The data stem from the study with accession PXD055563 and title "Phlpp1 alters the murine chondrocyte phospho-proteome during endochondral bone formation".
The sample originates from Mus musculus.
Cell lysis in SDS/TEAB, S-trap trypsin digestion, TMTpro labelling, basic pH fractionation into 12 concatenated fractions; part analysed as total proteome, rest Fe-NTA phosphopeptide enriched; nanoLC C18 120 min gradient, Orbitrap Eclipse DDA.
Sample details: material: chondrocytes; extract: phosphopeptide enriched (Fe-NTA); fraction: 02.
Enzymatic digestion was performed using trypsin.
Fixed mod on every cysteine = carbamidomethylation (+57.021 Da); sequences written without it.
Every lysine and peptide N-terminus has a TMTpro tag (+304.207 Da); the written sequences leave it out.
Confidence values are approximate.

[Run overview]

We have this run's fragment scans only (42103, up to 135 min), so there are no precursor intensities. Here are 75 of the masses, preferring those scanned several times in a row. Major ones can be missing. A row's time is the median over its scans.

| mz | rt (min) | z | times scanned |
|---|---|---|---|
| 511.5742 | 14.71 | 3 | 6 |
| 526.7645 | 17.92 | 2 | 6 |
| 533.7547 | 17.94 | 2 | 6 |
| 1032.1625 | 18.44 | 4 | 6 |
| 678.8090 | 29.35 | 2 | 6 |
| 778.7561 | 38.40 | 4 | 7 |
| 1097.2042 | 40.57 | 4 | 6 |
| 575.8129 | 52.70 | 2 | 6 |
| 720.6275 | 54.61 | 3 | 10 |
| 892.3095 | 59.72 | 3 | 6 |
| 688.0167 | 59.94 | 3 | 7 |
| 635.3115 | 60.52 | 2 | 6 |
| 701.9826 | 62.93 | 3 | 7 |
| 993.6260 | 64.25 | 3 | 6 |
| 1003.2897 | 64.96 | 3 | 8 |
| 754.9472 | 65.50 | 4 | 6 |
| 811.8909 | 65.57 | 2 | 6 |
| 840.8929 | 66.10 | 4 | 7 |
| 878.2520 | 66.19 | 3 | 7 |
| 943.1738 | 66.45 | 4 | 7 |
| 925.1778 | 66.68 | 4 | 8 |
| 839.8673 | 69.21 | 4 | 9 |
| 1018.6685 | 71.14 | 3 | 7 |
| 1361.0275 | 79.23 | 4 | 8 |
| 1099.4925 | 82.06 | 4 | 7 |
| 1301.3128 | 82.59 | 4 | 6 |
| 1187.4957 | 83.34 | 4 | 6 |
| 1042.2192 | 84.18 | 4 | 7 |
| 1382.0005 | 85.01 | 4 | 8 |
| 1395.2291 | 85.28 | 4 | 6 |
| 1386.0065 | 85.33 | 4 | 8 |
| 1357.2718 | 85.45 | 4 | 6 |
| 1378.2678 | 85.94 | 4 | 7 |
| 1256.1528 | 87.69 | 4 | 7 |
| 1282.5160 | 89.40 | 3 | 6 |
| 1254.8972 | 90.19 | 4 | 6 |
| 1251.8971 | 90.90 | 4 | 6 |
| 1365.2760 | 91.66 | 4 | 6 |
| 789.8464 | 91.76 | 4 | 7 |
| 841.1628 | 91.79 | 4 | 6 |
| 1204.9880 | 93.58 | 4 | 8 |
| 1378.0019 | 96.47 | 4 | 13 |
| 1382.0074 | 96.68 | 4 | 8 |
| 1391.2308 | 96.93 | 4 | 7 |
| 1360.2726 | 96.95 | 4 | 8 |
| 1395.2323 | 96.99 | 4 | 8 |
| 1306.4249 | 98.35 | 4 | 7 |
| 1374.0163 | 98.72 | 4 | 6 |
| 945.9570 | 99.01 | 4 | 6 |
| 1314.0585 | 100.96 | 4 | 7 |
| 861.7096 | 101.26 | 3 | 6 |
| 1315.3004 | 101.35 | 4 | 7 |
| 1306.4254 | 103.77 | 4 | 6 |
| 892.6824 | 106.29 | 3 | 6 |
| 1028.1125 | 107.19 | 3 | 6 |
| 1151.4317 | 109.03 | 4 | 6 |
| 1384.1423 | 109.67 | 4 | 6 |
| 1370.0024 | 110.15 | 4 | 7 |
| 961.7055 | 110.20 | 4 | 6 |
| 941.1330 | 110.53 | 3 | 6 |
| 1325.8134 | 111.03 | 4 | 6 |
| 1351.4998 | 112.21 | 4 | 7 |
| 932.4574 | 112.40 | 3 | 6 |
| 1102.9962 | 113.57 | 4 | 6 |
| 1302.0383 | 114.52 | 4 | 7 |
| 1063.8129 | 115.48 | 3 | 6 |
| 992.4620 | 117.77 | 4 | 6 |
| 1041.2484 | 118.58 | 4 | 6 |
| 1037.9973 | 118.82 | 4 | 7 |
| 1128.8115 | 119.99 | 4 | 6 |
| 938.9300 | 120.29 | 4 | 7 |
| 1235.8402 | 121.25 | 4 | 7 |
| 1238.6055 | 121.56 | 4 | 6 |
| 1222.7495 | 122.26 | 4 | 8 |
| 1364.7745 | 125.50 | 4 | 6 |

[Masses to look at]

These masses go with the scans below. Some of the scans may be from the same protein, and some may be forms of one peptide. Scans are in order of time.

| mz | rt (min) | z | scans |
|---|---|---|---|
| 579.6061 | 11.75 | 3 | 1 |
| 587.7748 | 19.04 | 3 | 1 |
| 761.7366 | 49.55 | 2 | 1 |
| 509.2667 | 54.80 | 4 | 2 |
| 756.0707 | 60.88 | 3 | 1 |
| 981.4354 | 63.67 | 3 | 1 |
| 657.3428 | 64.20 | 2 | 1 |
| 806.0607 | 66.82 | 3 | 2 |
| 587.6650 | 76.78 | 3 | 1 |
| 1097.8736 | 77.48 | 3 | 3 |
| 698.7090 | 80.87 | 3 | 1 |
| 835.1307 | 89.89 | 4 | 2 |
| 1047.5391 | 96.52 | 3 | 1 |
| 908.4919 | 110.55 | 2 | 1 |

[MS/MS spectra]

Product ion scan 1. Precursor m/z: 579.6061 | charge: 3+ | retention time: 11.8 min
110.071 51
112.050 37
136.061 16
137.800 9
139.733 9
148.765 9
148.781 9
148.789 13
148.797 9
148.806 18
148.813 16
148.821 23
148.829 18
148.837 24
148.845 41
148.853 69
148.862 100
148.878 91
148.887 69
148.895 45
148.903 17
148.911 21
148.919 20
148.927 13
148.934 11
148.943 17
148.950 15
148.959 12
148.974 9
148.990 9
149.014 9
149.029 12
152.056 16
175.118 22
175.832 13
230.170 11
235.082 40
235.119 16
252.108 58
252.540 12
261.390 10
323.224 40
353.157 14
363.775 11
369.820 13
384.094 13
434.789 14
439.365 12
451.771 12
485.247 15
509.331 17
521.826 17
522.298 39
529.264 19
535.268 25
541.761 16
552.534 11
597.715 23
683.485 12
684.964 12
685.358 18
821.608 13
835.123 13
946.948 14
Call: unknown

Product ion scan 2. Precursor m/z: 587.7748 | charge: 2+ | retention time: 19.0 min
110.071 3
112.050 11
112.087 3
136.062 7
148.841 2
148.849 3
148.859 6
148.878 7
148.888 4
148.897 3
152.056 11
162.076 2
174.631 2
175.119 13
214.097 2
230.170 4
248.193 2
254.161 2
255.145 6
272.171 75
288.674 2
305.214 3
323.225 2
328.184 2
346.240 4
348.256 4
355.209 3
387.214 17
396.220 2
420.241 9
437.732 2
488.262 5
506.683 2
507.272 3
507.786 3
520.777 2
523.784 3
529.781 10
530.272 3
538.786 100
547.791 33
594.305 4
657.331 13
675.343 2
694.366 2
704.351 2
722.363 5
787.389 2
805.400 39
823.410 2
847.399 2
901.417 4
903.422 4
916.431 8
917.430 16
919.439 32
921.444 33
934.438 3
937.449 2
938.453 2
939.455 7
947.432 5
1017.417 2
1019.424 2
Call: DSSQT(+79.97)PR
Reliability: 0.99
Alternative assignments: none
Fragment assignments: 112.09 -> imm. R-NH3; 175.12 -> y1; 254.16 -> y2-H2O; 255.15 -> y2-NH3; 272.17 -> y2; 305.21 -> tag ion; 355.21 -> y3-H3PO4; 420.24 -> b1; 507.27 -> b2; 538.79 -> prec-H3PO4^2+; 594.31 -> b3; 657.33 -> y6-H3PO4; 694.37 -> a4; 704.35 -> b4-H2O; 722.36 -> b4; 805.40 -> b5-H3PO4

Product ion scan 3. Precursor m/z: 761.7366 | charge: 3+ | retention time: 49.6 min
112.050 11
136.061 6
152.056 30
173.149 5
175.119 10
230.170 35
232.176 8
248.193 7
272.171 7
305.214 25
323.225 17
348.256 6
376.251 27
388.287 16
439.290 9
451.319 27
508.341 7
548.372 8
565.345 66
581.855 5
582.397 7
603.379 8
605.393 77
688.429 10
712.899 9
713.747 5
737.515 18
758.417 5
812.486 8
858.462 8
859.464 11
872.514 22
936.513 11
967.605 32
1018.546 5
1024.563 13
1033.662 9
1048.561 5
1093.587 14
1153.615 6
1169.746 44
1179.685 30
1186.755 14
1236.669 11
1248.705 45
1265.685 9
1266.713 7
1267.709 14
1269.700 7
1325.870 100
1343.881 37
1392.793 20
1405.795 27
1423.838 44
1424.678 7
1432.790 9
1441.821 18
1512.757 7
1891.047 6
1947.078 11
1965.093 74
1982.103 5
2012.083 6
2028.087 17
Call: TKEPDS(+79.97)PSM(+15.99)PGK at M+1
Reliability: 0.85
Alternative assignments: none
Fragment assignments: 305.21 -> tag ion; 451.32 -> y1; 508.34 -> y2; 605.39 -> y3; 688.43 -> y4-CH4SO; 872.51 -> y6-CH4SO; 936.51 -> y6; 967.61 -> b3; 1179.69 -> b5; 1248.71 -> b6-H3PO4; 1432.79 -> b8-H3PO4; 1512.76 -> b8-H2O

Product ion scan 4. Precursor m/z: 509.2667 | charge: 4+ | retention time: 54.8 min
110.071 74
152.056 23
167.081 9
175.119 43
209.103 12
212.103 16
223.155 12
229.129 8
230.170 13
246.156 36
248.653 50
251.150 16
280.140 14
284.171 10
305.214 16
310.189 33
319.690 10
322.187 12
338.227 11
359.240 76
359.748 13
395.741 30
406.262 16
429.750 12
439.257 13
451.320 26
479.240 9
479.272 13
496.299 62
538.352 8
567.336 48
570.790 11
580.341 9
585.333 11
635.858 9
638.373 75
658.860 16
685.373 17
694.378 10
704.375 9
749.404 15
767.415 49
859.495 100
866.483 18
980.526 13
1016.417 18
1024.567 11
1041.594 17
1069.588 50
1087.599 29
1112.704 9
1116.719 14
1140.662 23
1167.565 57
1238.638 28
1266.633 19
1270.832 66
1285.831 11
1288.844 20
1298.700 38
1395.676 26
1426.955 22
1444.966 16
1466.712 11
Call: TLRDS(+79.97)PNVEAAHLAR
Reliability: 0.99
Alternative assignments: none
Fragment assignments: 110.07 -> imm. H; 175.12 -> y1; 209.10 -> int. AH; 212.10 -> int. PN; 223.16 -> int. HL-CO; 229.13 -> y2-NH3; 246.16 -> y2; 248.65 -> y4^2+; 251.15 -> int. HL; 280.14 -> int. AAH; 284.17 -> y5^2+; 305.21 -> tag ion; 319.69 -> y6^2+; 322.19 -> int. AHL; 338.23 -> b3^2+; 359.24 -> y3; 395.74 -> b4^2+; 406.26 -> b1; 479.24 -> b5^2+; 479.27 -> y4-NH3; 496.30 -> y4; 567.34 -> y5; 585.33 -> b8-H3PO4^2+; 638.37 -> y6; 685.37 -> b10-H3PO4^2+; 749.40 -> y7-H2O; 767.42 -> y7; 859.50 -> b5-H3PO4; 866.48 -> y8; 980.53 -> y9; 1298.70 -> b9-H3PO4

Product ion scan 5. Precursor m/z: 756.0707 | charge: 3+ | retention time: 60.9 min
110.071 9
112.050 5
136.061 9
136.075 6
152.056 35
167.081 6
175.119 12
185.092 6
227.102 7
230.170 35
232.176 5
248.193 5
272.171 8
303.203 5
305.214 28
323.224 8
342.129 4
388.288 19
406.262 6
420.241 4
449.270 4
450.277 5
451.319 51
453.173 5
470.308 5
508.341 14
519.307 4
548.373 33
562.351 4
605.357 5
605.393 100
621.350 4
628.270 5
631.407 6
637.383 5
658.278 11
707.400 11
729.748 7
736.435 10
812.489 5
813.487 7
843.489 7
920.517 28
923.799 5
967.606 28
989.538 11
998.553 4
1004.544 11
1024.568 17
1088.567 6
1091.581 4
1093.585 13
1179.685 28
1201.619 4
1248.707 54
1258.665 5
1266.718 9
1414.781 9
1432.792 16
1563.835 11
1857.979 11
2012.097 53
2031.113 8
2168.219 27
Call: TKEPDS(+79.97)PSMPGK
Reliability: 0.95
Alternative assignments: TKEPDSPS(+79.97)MPGK - 0.05
The fragments leave the site open.
Fragment assignments, assuming the first: 167.08 -> int. PS-H2O; 185.09 -> int. PS; 227.10 -> int. EP; 303.20 -> y3^2+; 305.21 -> tag ion; 342.13 -> int. EPD; 406.26 -> b1; 451.32 -> y1; 508.34 -> y2; 562.35 -> int. KE; 605.39 -> y3; 736.44 -> y4; 920.52 -> y6; 967.61 -> b3; 989.54 -> y7-H3PO4; 1179.69 -> b5; 1201.62 -> y9-H3PO4; 1248.71 -> b6-H3PO4; 1432.79 -> b8-H3PO4; 1563.84 -> b9-H3PO4

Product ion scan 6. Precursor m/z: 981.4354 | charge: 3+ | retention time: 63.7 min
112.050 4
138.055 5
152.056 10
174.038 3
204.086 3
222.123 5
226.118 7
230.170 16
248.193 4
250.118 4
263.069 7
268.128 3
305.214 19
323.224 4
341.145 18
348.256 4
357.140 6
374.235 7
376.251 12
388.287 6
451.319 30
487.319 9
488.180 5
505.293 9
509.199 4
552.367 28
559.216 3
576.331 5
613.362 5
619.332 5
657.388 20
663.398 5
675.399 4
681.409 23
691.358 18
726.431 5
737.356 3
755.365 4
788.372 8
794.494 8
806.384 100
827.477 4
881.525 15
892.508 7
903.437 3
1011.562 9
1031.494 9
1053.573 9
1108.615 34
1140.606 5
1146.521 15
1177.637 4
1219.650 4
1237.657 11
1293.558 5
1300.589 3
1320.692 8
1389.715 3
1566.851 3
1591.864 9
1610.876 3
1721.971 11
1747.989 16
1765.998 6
Call: AEADDPQDM(+15.99)ACT(+79.97)PSGDSLETK
Reliability: 0.99
Alternative assignments: none
Fragment assignments: 226.12 -> int. PQ; 263.07 -> int. DM(+15.99); 305.21 -> tag ion; 341.15 -> int. DPQ; 348.26 -> a1; 357.14 -> int. PSGD; 376.25 -> b1; 451.32 -> y1; 488.18 -> int. PQDM(+15.99); 505.29 -> b2; 552.37 -> y2; 559.22 -> int. PQDM(+15.99)A; 576.33 -> b3; 619.33 -> y9^2+; 663.40 -> y3-H2O; 681.41 -> y3; 691.36 -> b4; 788.37 -> b5-H2O; 794.49 -> y4; 806.38 -> b5; 881.53 -> y5; 903.44 -> b6; 1031.49 -> b7; 1053.57 -> y7; 1140.61 -> y8; 1146.52 -> b8; 1219.65 -> y9-H2O; 1237.66 -> y9; 1293.56 -> b9; 1300.59 -> b10-CH4SO; 1320.69 -> y10-H3PO4

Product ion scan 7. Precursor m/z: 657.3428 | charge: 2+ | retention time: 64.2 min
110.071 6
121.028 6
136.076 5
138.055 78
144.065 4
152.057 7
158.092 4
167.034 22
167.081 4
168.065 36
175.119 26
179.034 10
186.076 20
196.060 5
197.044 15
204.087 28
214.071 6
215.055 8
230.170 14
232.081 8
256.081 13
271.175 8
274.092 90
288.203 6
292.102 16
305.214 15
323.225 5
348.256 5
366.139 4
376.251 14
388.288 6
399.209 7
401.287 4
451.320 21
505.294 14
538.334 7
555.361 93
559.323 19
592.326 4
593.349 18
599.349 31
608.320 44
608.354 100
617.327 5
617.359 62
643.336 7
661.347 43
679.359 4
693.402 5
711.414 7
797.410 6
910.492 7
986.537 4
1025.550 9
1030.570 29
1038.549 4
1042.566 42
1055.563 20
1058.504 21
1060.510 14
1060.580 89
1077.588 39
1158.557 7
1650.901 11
Call: AESS(+79.97)PGLLR
Reliability: 0.98
Alternative assignments: none
Fragment assignments: 158.09 -> y1-NH3; 175.12 -> y1; 271.18 -> y2-NH3; 288.20 -> y2; 305.21 -> tag ion; 348.26 -> a1; 376.25 -> b1; 401.29 -> y3; 505.29 -> b2; 538.33 -> y5-NH3; 555.36 -> y5; 592.33 -> b3; 608.35 -> prec-H3PO4^2+; 661.35 -> b4-H3PO4; 711.41 -> y7-H3PO4

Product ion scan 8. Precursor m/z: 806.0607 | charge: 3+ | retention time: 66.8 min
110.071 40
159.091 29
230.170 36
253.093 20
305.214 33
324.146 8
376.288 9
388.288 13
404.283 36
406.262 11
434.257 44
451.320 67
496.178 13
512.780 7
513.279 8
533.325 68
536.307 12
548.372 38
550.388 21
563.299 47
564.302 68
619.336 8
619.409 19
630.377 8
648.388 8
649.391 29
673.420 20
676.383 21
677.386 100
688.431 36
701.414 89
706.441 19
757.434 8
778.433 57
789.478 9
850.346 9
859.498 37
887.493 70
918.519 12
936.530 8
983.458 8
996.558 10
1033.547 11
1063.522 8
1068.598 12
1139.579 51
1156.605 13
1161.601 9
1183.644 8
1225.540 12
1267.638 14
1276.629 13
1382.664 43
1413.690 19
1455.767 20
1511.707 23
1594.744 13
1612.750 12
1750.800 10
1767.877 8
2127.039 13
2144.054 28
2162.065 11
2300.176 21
Call: VEPAWHDQDETSS(+79.97)VK
Reliability: 0.90
Alternative assignments: VEPAWHDQDETS(+79.97)SVK - 0.05
The fragments leave the site open.
Fragment assignments, assuming the first: 110.07 -> imm. H; 159.09 -> imm. W; 253.09 -> int. HD; 305.21 -> tag ion; 324.15 -> int. WH; 376.29 -> a1; 404.28 -> b1; 451.32 -> y1; 496.18 -> int. HDQD; 512.78 -> b6^2+; 513.28 -> b6^2+ isotope; 533.33 -> b2; 550.39 -> y2; 619.41 -> y3-H3PO4; 630.38 -> b3; 673.42 -> a4; 701.41 -> b4; 706.44 -> y4-H3PO4; 859.50 -> a5; 887.49 -> b5; 936.53 -> y6-H3PO4; 1139.58 -> b7; 1267.64 -> b8; 1382.66 -> b9; 1511.71 -> b10; 1594.74 -> b11-H2O; 1612.75 -> b11

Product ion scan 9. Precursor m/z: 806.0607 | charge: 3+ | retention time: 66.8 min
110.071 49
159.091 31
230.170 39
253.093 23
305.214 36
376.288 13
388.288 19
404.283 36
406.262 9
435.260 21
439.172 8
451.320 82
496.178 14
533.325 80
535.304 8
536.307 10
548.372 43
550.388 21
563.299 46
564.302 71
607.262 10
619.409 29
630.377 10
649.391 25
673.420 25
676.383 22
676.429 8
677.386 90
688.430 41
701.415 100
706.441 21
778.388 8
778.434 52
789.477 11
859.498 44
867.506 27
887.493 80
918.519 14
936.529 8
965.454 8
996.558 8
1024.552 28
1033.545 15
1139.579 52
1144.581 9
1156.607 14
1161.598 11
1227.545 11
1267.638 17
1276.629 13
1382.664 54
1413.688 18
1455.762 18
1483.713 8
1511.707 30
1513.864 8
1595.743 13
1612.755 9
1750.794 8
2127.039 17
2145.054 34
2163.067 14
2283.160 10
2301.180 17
Same precursor as scan 8 and at about the same time. Recurring here: scan 8's b5, b7, b8, b9, b10, b11, y1 and y2.
Call: VEPAWHDQDETSS(+79.97)VK
Reliability: 0.90
Alternative assignments: VEPAWHDQDETS(+79.97)SVK - 0.10
The fragments leave the site open.
Fragment assignments, assuming the first: 110.07 -> imm. H; 159.09 -> imm. W; 253.09 -> int. HD; 305.21 -> tag ion; 376.29 -> a1; 404.28 -> b1; 439.17 -> int. WHD; 451.32 -> y1; 496.18 -> int. HDQD; 533.33 -> b2; 550.39 -> y2; 607.26 -> int. PAWHD; 619.41 -> y3-H3PO4; 630.38 -> b3; 673.42 -> a4; 701.42 -> b4; 706.44 -> y4-H3PO4; 859.50 -> a5; 887.49 -> b5; 936.53 -> y6-H3PO4; 996.56 -> a6; 1024.55 -> b6; 1139.58 -> b7; 1267.64 -> b8; 1382.66 -> b9; 1483.71 -> a10; 1511.71 -> b10; 1612.76 -> b11

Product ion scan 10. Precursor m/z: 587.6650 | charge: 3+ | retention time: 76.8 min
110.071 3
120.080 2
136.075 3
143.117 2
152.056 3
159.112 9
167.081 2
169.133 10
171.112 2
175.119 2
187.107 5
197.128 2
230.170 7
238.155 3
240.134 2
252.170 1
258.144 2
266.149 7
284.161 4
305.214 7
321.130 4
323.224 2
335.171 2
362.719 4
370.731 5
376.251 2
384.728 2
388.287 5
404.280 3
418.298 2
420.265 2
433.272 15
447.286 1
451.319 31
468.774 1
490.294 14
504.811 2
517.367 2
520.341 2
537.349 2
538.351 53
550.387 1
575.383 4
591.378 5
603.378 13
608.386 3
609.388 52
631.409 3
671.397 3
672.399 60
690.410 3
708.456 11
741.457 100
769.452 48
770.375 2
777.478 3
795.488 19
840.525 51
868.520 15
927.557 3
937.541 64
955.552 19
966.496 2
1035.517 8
Call: QGLS(+79.97)PVSVASK
Reliability: 0.99
Alternative assignments: none
Fragment assignments: 143.12 -> int. GL-CO; 159.11 -> int. VS-CO; 169.13 -> int. PV-CO; 171.11 -> int. GL; 187.11 -> int. VS; 197.13 -> int. PV; 240.13 -> int. SVA-H2O; 258.14 -> int. SVA; 266.15 -> int. PVS-H2O; 284.16 -> int. PVS; 305.21 -> tag ion; 433.27 -> b1; 451.32 -> y1; 490.29 -> b2; 520.34 -> y2-H2O; 538.35 -> y2; 575.38 -> a3; 591.38 -> y3-H2O; 603.38 -> b3; 609.39 -> y3; 672.40 -> b4-H3PO4; 708.46 -> y4; 769.45 -> b5-H3PO4; 770.38 -> b4; 777.48 -> y5-H2O; 795.49 -> y5; 868.52 -> b6-H3PO4; 955.55 -> b7-H3PO4; 966.50 -> b6; 1035.52 -> b7-H2O

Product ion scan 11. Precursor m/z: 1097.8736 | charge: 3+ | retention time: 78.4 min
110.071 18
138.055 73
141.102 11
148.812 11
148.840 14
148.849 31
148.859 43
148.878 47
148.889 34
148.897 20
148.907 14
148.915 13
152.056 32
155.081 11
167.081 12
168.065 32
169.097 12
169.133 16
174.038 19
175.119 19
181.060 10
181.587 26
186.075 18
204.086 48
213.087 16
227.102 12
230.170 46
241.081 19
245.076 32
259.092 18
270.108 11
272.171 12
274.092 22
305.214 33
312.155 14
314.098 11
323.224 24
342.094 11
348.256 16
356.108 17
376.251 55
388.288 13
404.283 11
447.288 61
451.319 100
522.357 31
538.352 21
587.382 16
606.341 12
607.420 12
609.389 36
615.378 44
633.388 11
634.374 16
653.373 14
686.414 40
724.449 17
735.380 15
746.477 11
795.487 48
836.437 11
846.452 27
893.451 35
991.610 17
Call: ATEETGPVQS(+79.97)GQAN(+0.98)CQGLSPVSVASK
Reliability: 0.45
Alternative assignments: ATEETGPVQS(+79.97)GQANCQ(+0.98)GLSPVSVASK - 0.15; ATEETGPVQS(+79.97)GQ(+0.98)ANCQGLSPVSVASK - 0.10; ATEETGPVQ(+0.98)S(+79.97)GQANCQGLSPVSVASK - 0.10
Fragment assignments, assuming the first: 305.21 -> tag ion; 348.26 -> a1; 376.25 -> b1; 451.32 -> y1; 538.35 -> y2; 606.34 -> b3; 609.39 -> y3; 735.38 -> b4; 795.49 -> y5; 836.44 -> b5; 893.45 -> b6; 991.61 -> y7

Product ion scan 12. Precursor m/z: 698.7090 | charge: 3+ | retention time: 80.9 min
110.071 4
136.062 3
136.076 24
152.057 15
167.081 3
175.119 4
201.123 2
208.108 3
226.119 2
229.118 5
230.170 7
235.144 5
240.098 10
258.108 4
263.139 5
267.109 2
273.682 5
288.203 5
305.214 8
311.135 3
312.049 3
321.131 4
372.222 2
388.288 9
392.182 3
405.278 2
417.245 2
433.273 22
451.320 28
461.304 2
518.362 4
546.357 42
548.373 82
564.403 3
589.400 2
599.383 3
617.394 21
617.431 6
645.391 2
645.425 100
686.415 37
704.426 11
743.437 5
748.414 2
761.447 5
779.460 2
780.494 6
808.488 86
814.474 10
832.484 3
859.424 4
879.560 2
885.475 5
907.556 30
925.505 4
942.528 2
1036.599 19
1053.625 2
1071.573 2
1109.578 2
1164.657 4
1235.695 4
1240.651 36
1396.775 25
Call: QLVYVEQAGSS(+79.97)PK
Reliability: 0.95
Alternative assignments: none
Fragment assignments: 136.08 -> imm. Y; 201.12 -> int. VE-CO; 229.12 -> int. VE; 235.14 -> int. VY-CO; 240.10 -> int. EQ-H2O; 258.11 -> int. EQ; 263.14 -> int. VY; 305.21 -> tag ion; 392.18 -> int. YVE; 405.28 -> a1; 433.27 -> b1; 451.32 -> y1; 518.36 -> a2; 546.36 -> b2; 548.37 -> y2; 617.39 -> y3-H3PO4; 617.43 -> a3; 645.43 -> b3; 704.43 -> y4-H3PO4; 761.45 -> y5-H3PO4; 780.49 -> a4; 808.49 -> b4; 832.48 -> y6-H3PO4; 859.42 -> y5; 879.56 -> a5; 907.56 -> b5; 1036.60 -> b6; 1164.66 -> b7; 1235.70 -> b8

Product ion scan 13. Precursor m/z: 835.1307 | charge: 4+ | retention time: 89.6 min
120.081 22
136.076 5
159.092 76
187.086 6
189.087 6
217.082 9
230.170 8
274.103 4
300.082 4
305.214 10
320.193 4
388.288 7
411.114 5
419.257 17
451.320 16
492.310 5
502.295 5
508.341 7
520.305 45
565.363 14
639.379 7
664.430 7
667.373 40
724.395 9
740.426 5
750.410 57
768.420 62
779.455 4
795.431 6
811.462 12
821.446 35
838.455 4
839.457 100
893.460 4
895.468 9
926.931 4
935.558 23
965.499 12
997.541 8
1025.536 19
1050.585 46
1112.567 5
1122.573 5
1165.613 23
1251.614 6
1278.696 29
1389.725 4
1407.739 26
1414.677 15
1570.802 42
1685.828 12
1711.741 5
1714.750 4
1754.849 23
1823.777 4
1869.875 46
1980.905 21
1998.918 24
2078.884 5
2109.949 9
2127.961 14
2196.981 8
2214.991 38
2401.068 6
Call: NTFTAWSEEDS(+79.97)DYEIDDRDVNK
Reliability: 0.98
Alternative assignments: none
Fragment assignments: 120.08 -> imm. F; 136.08 -> imm. Y; 159.09 -> imm. W; 189.09 -> int. SE-CO; 217.08 -> int. SE; 305.21 -> tag ion; 419.26 -> b1; 451.32 -> y1; 492.31 -> a2; 502.30 -> b2-H2O; 520.31 -> b2; 565.36 -> y2; 639.38 -> a3; 664.43 -> y3; 667.37 -> b3; 740.43 -> a4; 750.41 -> b4-H2O; 768.42 -> b4; 779.46 -> y4; 811.46 -> a5; 821.45 -> b5-H2O; 839.46 -> b5; 935.56 -> y5; 997.54 -> a6; 1025.54 -> b6; 1050.59 -> y6; 1112.57 -> b7; 1165.61 -> y7; 1278.70 -> y8; 1389.73 -> y9-H2O; 1407.74 -> y9; 1570.80 -> y10; 1685.83 -> y11; 1754.85 -> y12-H3PO4; 1869.88 -> y13-H3PO4; 1998.92 -> y14-H3PO4; 2078.88 -> y14-H2O; 2127.96 -> y15-H3PO4; 2214.99 -> y16-H3PO4; 2401.07 -> y17-H3PO4

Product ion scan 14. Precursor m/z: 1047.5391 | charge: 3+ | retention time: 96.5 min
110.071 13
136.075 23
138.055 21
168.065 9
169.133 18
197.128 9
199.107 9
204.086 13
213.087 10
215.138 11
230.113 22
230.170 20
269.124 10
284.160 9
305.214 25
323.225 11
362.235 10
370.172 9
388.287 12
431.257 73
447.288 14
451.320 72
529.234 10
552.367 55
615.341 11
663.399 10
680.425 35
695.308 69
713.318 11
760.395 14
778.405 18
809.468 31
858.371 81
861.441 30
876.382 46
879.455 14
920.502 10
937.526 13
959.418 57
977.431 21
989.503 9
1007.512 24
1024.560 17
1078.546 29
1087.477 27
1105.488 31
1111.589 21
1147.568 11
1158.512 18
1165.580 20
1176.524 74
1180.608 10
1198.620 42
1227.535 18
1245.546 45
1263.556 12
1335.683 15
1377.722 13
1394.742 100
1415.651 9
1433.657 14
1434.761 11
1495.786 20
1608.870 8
Call: GS(+79.97)PSYTQASLGVLTPVSSSQEQTK
Reliability: 0.99
Alternative assignments: none
Fragment assignments: 136.08 -> imm. Y; 169.13 -> int. PV-CO; 197.13 -> int. PV; 199.11 -> int. TP; 215.14 -> int. LT; 230.11 -> int. TQ; 284.16 -> int. PVS; 305.21 -> tag ion; 362.24 -> b1; 431.26 -> b2-H3PO4; 451.32 -> y1; 529.23 -> b2; 552.37 -> y2; 615.34 -> b4-H3PO4; 663.40 -> y3-NH3; 680.43 -> y3; 695.31 -> b4-H2O; 713.32 -> b4; 778.41 -> b5-H3PO4; 809.47 -> y4; 858.37 -> b5-H2O; 876.38 -> b5; 879.46 -> b6-H3PO4; 920.50 -> y5-NH3; 937.53 -> y5; 959.42 -> b6-H2O; 977.43 -> b6; 1007.51 -> b7-H3PO4; 1024.56 -> y6; 1078.55 -> b8-H3PO4; 1087.48 -> b7-H2O; 1105.49 -> b7; 1111.59 -> y7; 1158.51 -> b8-H2O; 1165.58 -> b9-H3PO4; 1176.52 -> b8; 1180.61 -> y8-H2O; 1198.62 -> y8; 1245.55 -> b9-H2O; 1263.56 -> b9; 1335.68 -> b11-H3PO4; 1377.72 -> y10-NH3; 1394.74 -> y10; 1415.65 -> b11-H2O; 1433.66 -> b11; 1434.76 -> b12-H3PO4; 1495.79 -> y11; 1608.87 -> y12

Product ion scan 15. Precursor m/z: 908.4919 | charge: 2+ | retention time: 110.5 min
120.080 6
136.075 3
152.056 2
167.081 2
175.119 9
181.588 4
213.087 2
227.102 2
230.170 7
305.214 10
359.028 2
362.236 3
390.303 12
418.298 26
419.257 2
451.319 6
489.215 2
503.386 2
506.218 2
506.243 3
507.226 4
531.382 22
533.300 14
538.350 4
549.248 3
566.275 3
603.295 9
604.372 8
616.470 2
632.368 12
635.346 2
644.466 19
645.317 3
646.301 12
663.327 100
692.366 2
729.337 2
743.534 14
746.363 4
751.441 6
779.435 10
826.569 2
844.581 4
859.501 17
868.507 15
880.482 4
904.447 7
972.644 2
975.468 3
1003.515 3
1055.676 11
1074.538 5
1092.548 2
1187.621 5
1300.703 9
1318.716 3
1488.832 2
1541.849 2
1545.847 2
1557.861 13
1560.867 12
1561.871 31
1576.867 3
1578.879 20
Call: ILIVTQT(+79.97)PPYMR
Reliability: 0.99
Alternative assignments: none
Fragment assignments: 136.08 -> imm. Y; 175.12 -> y1; 305.21 -> tag ion; 390.30 -> a1; 418.30 -> b1; 489.22 -> int. PPYM; 503.39 -> a2; 531.38 -> b2; 549.25 -> y4-NH3; 566.28 -> y4; 616.47 -> a3; 644.47 -> b3; 646.30 -> y5-NH3; 663.33 -> y5; 743.53 -> b4; 746.36 -> y6-H3PO4; 826.57 -> b5-H2O; 844.58 -> b5; 859.50 -> prec-H3PO4^2+; 972.64 -> b6; 975.47 -> y8-H3PO4; 1055.68 -> b7-H3PO4; 1074.54 -> y9-H3PO4; 1187.62 -> y10-H3PO4; 1300.70 -> y11-H3PO4

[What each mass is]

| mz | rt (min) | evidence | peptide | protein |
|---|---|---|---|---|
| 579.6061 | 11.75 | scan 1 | not assigned | - |
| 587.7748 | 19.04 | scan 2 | DSSQT(+79.97)PR | Larp1 |
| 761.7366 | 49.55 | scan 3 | TKEPDS(+79.97)PSM(+15.99)PGK at M+1 | Rai1 |
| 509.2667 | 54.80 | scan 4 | TLRDS(+79.97)PNVEAAHLAR | Trps1 |
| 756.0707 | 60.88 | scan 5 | TKEPDS(+79.97)PSMPGK (site uncertain) | Rai1 |
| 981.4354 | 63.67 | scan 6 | AEADDPQDM(+15.99)ACT(+79.97)PSGDSLETK | Trps1 |
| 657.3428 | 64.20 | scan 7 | AESS(+79.97)PGLLR | Rai1 |
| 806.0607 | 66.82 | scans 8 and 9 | VEPAWHDQDETSS(+79.97)VK (site uncertain) | Larp1 |
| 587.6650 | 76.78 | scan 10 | QGLS(+79.97)PVSVASK | Trps1 |
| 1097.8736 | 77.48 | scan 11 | ATEETGPVQS(+79.97)GQAN(+0.98)CQGLSPVSVASK (uncertain) | Trps1 |
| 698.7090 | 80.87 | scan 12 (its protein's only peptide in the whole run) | QLVYVEQAGSS(+79.97)PK | Arhgap39 (rests on one peptide) |
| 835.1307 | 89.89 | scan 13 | NTFTAWSEEDS(+79.97)DYEIDDRDVNK | Larp1 |
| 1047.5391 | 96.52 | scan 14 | GS(+79.97)PSYTQASLGVLTPVSSSQEQTK | a variant or close relative of Trps1 |
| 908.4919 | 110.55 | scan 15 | ILIVTQT(+79.97)PPYMR | Larp1 |

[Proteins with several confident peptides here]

- Scans 2, 8, 9, 13 and 15: 4 peptides of La-related protein 1 (Larp1, Q6ZQ58). These scans cover residues 287-301, 598-631 and 770-776 of its 1072 residues.
- Scans 3, 5 and 7: 2 peptides of Retinoic acid-induced protein 1 (Rai1, Q61818). These scans cover residues 1111-1122 and 1239-1247 of its 1889 residues.
- Scans 4, 6, 10, 11 and 14: 5 peptides of Zinc finger transcription factor Trps1 (Trps1, Q925H1) or of its close relatives.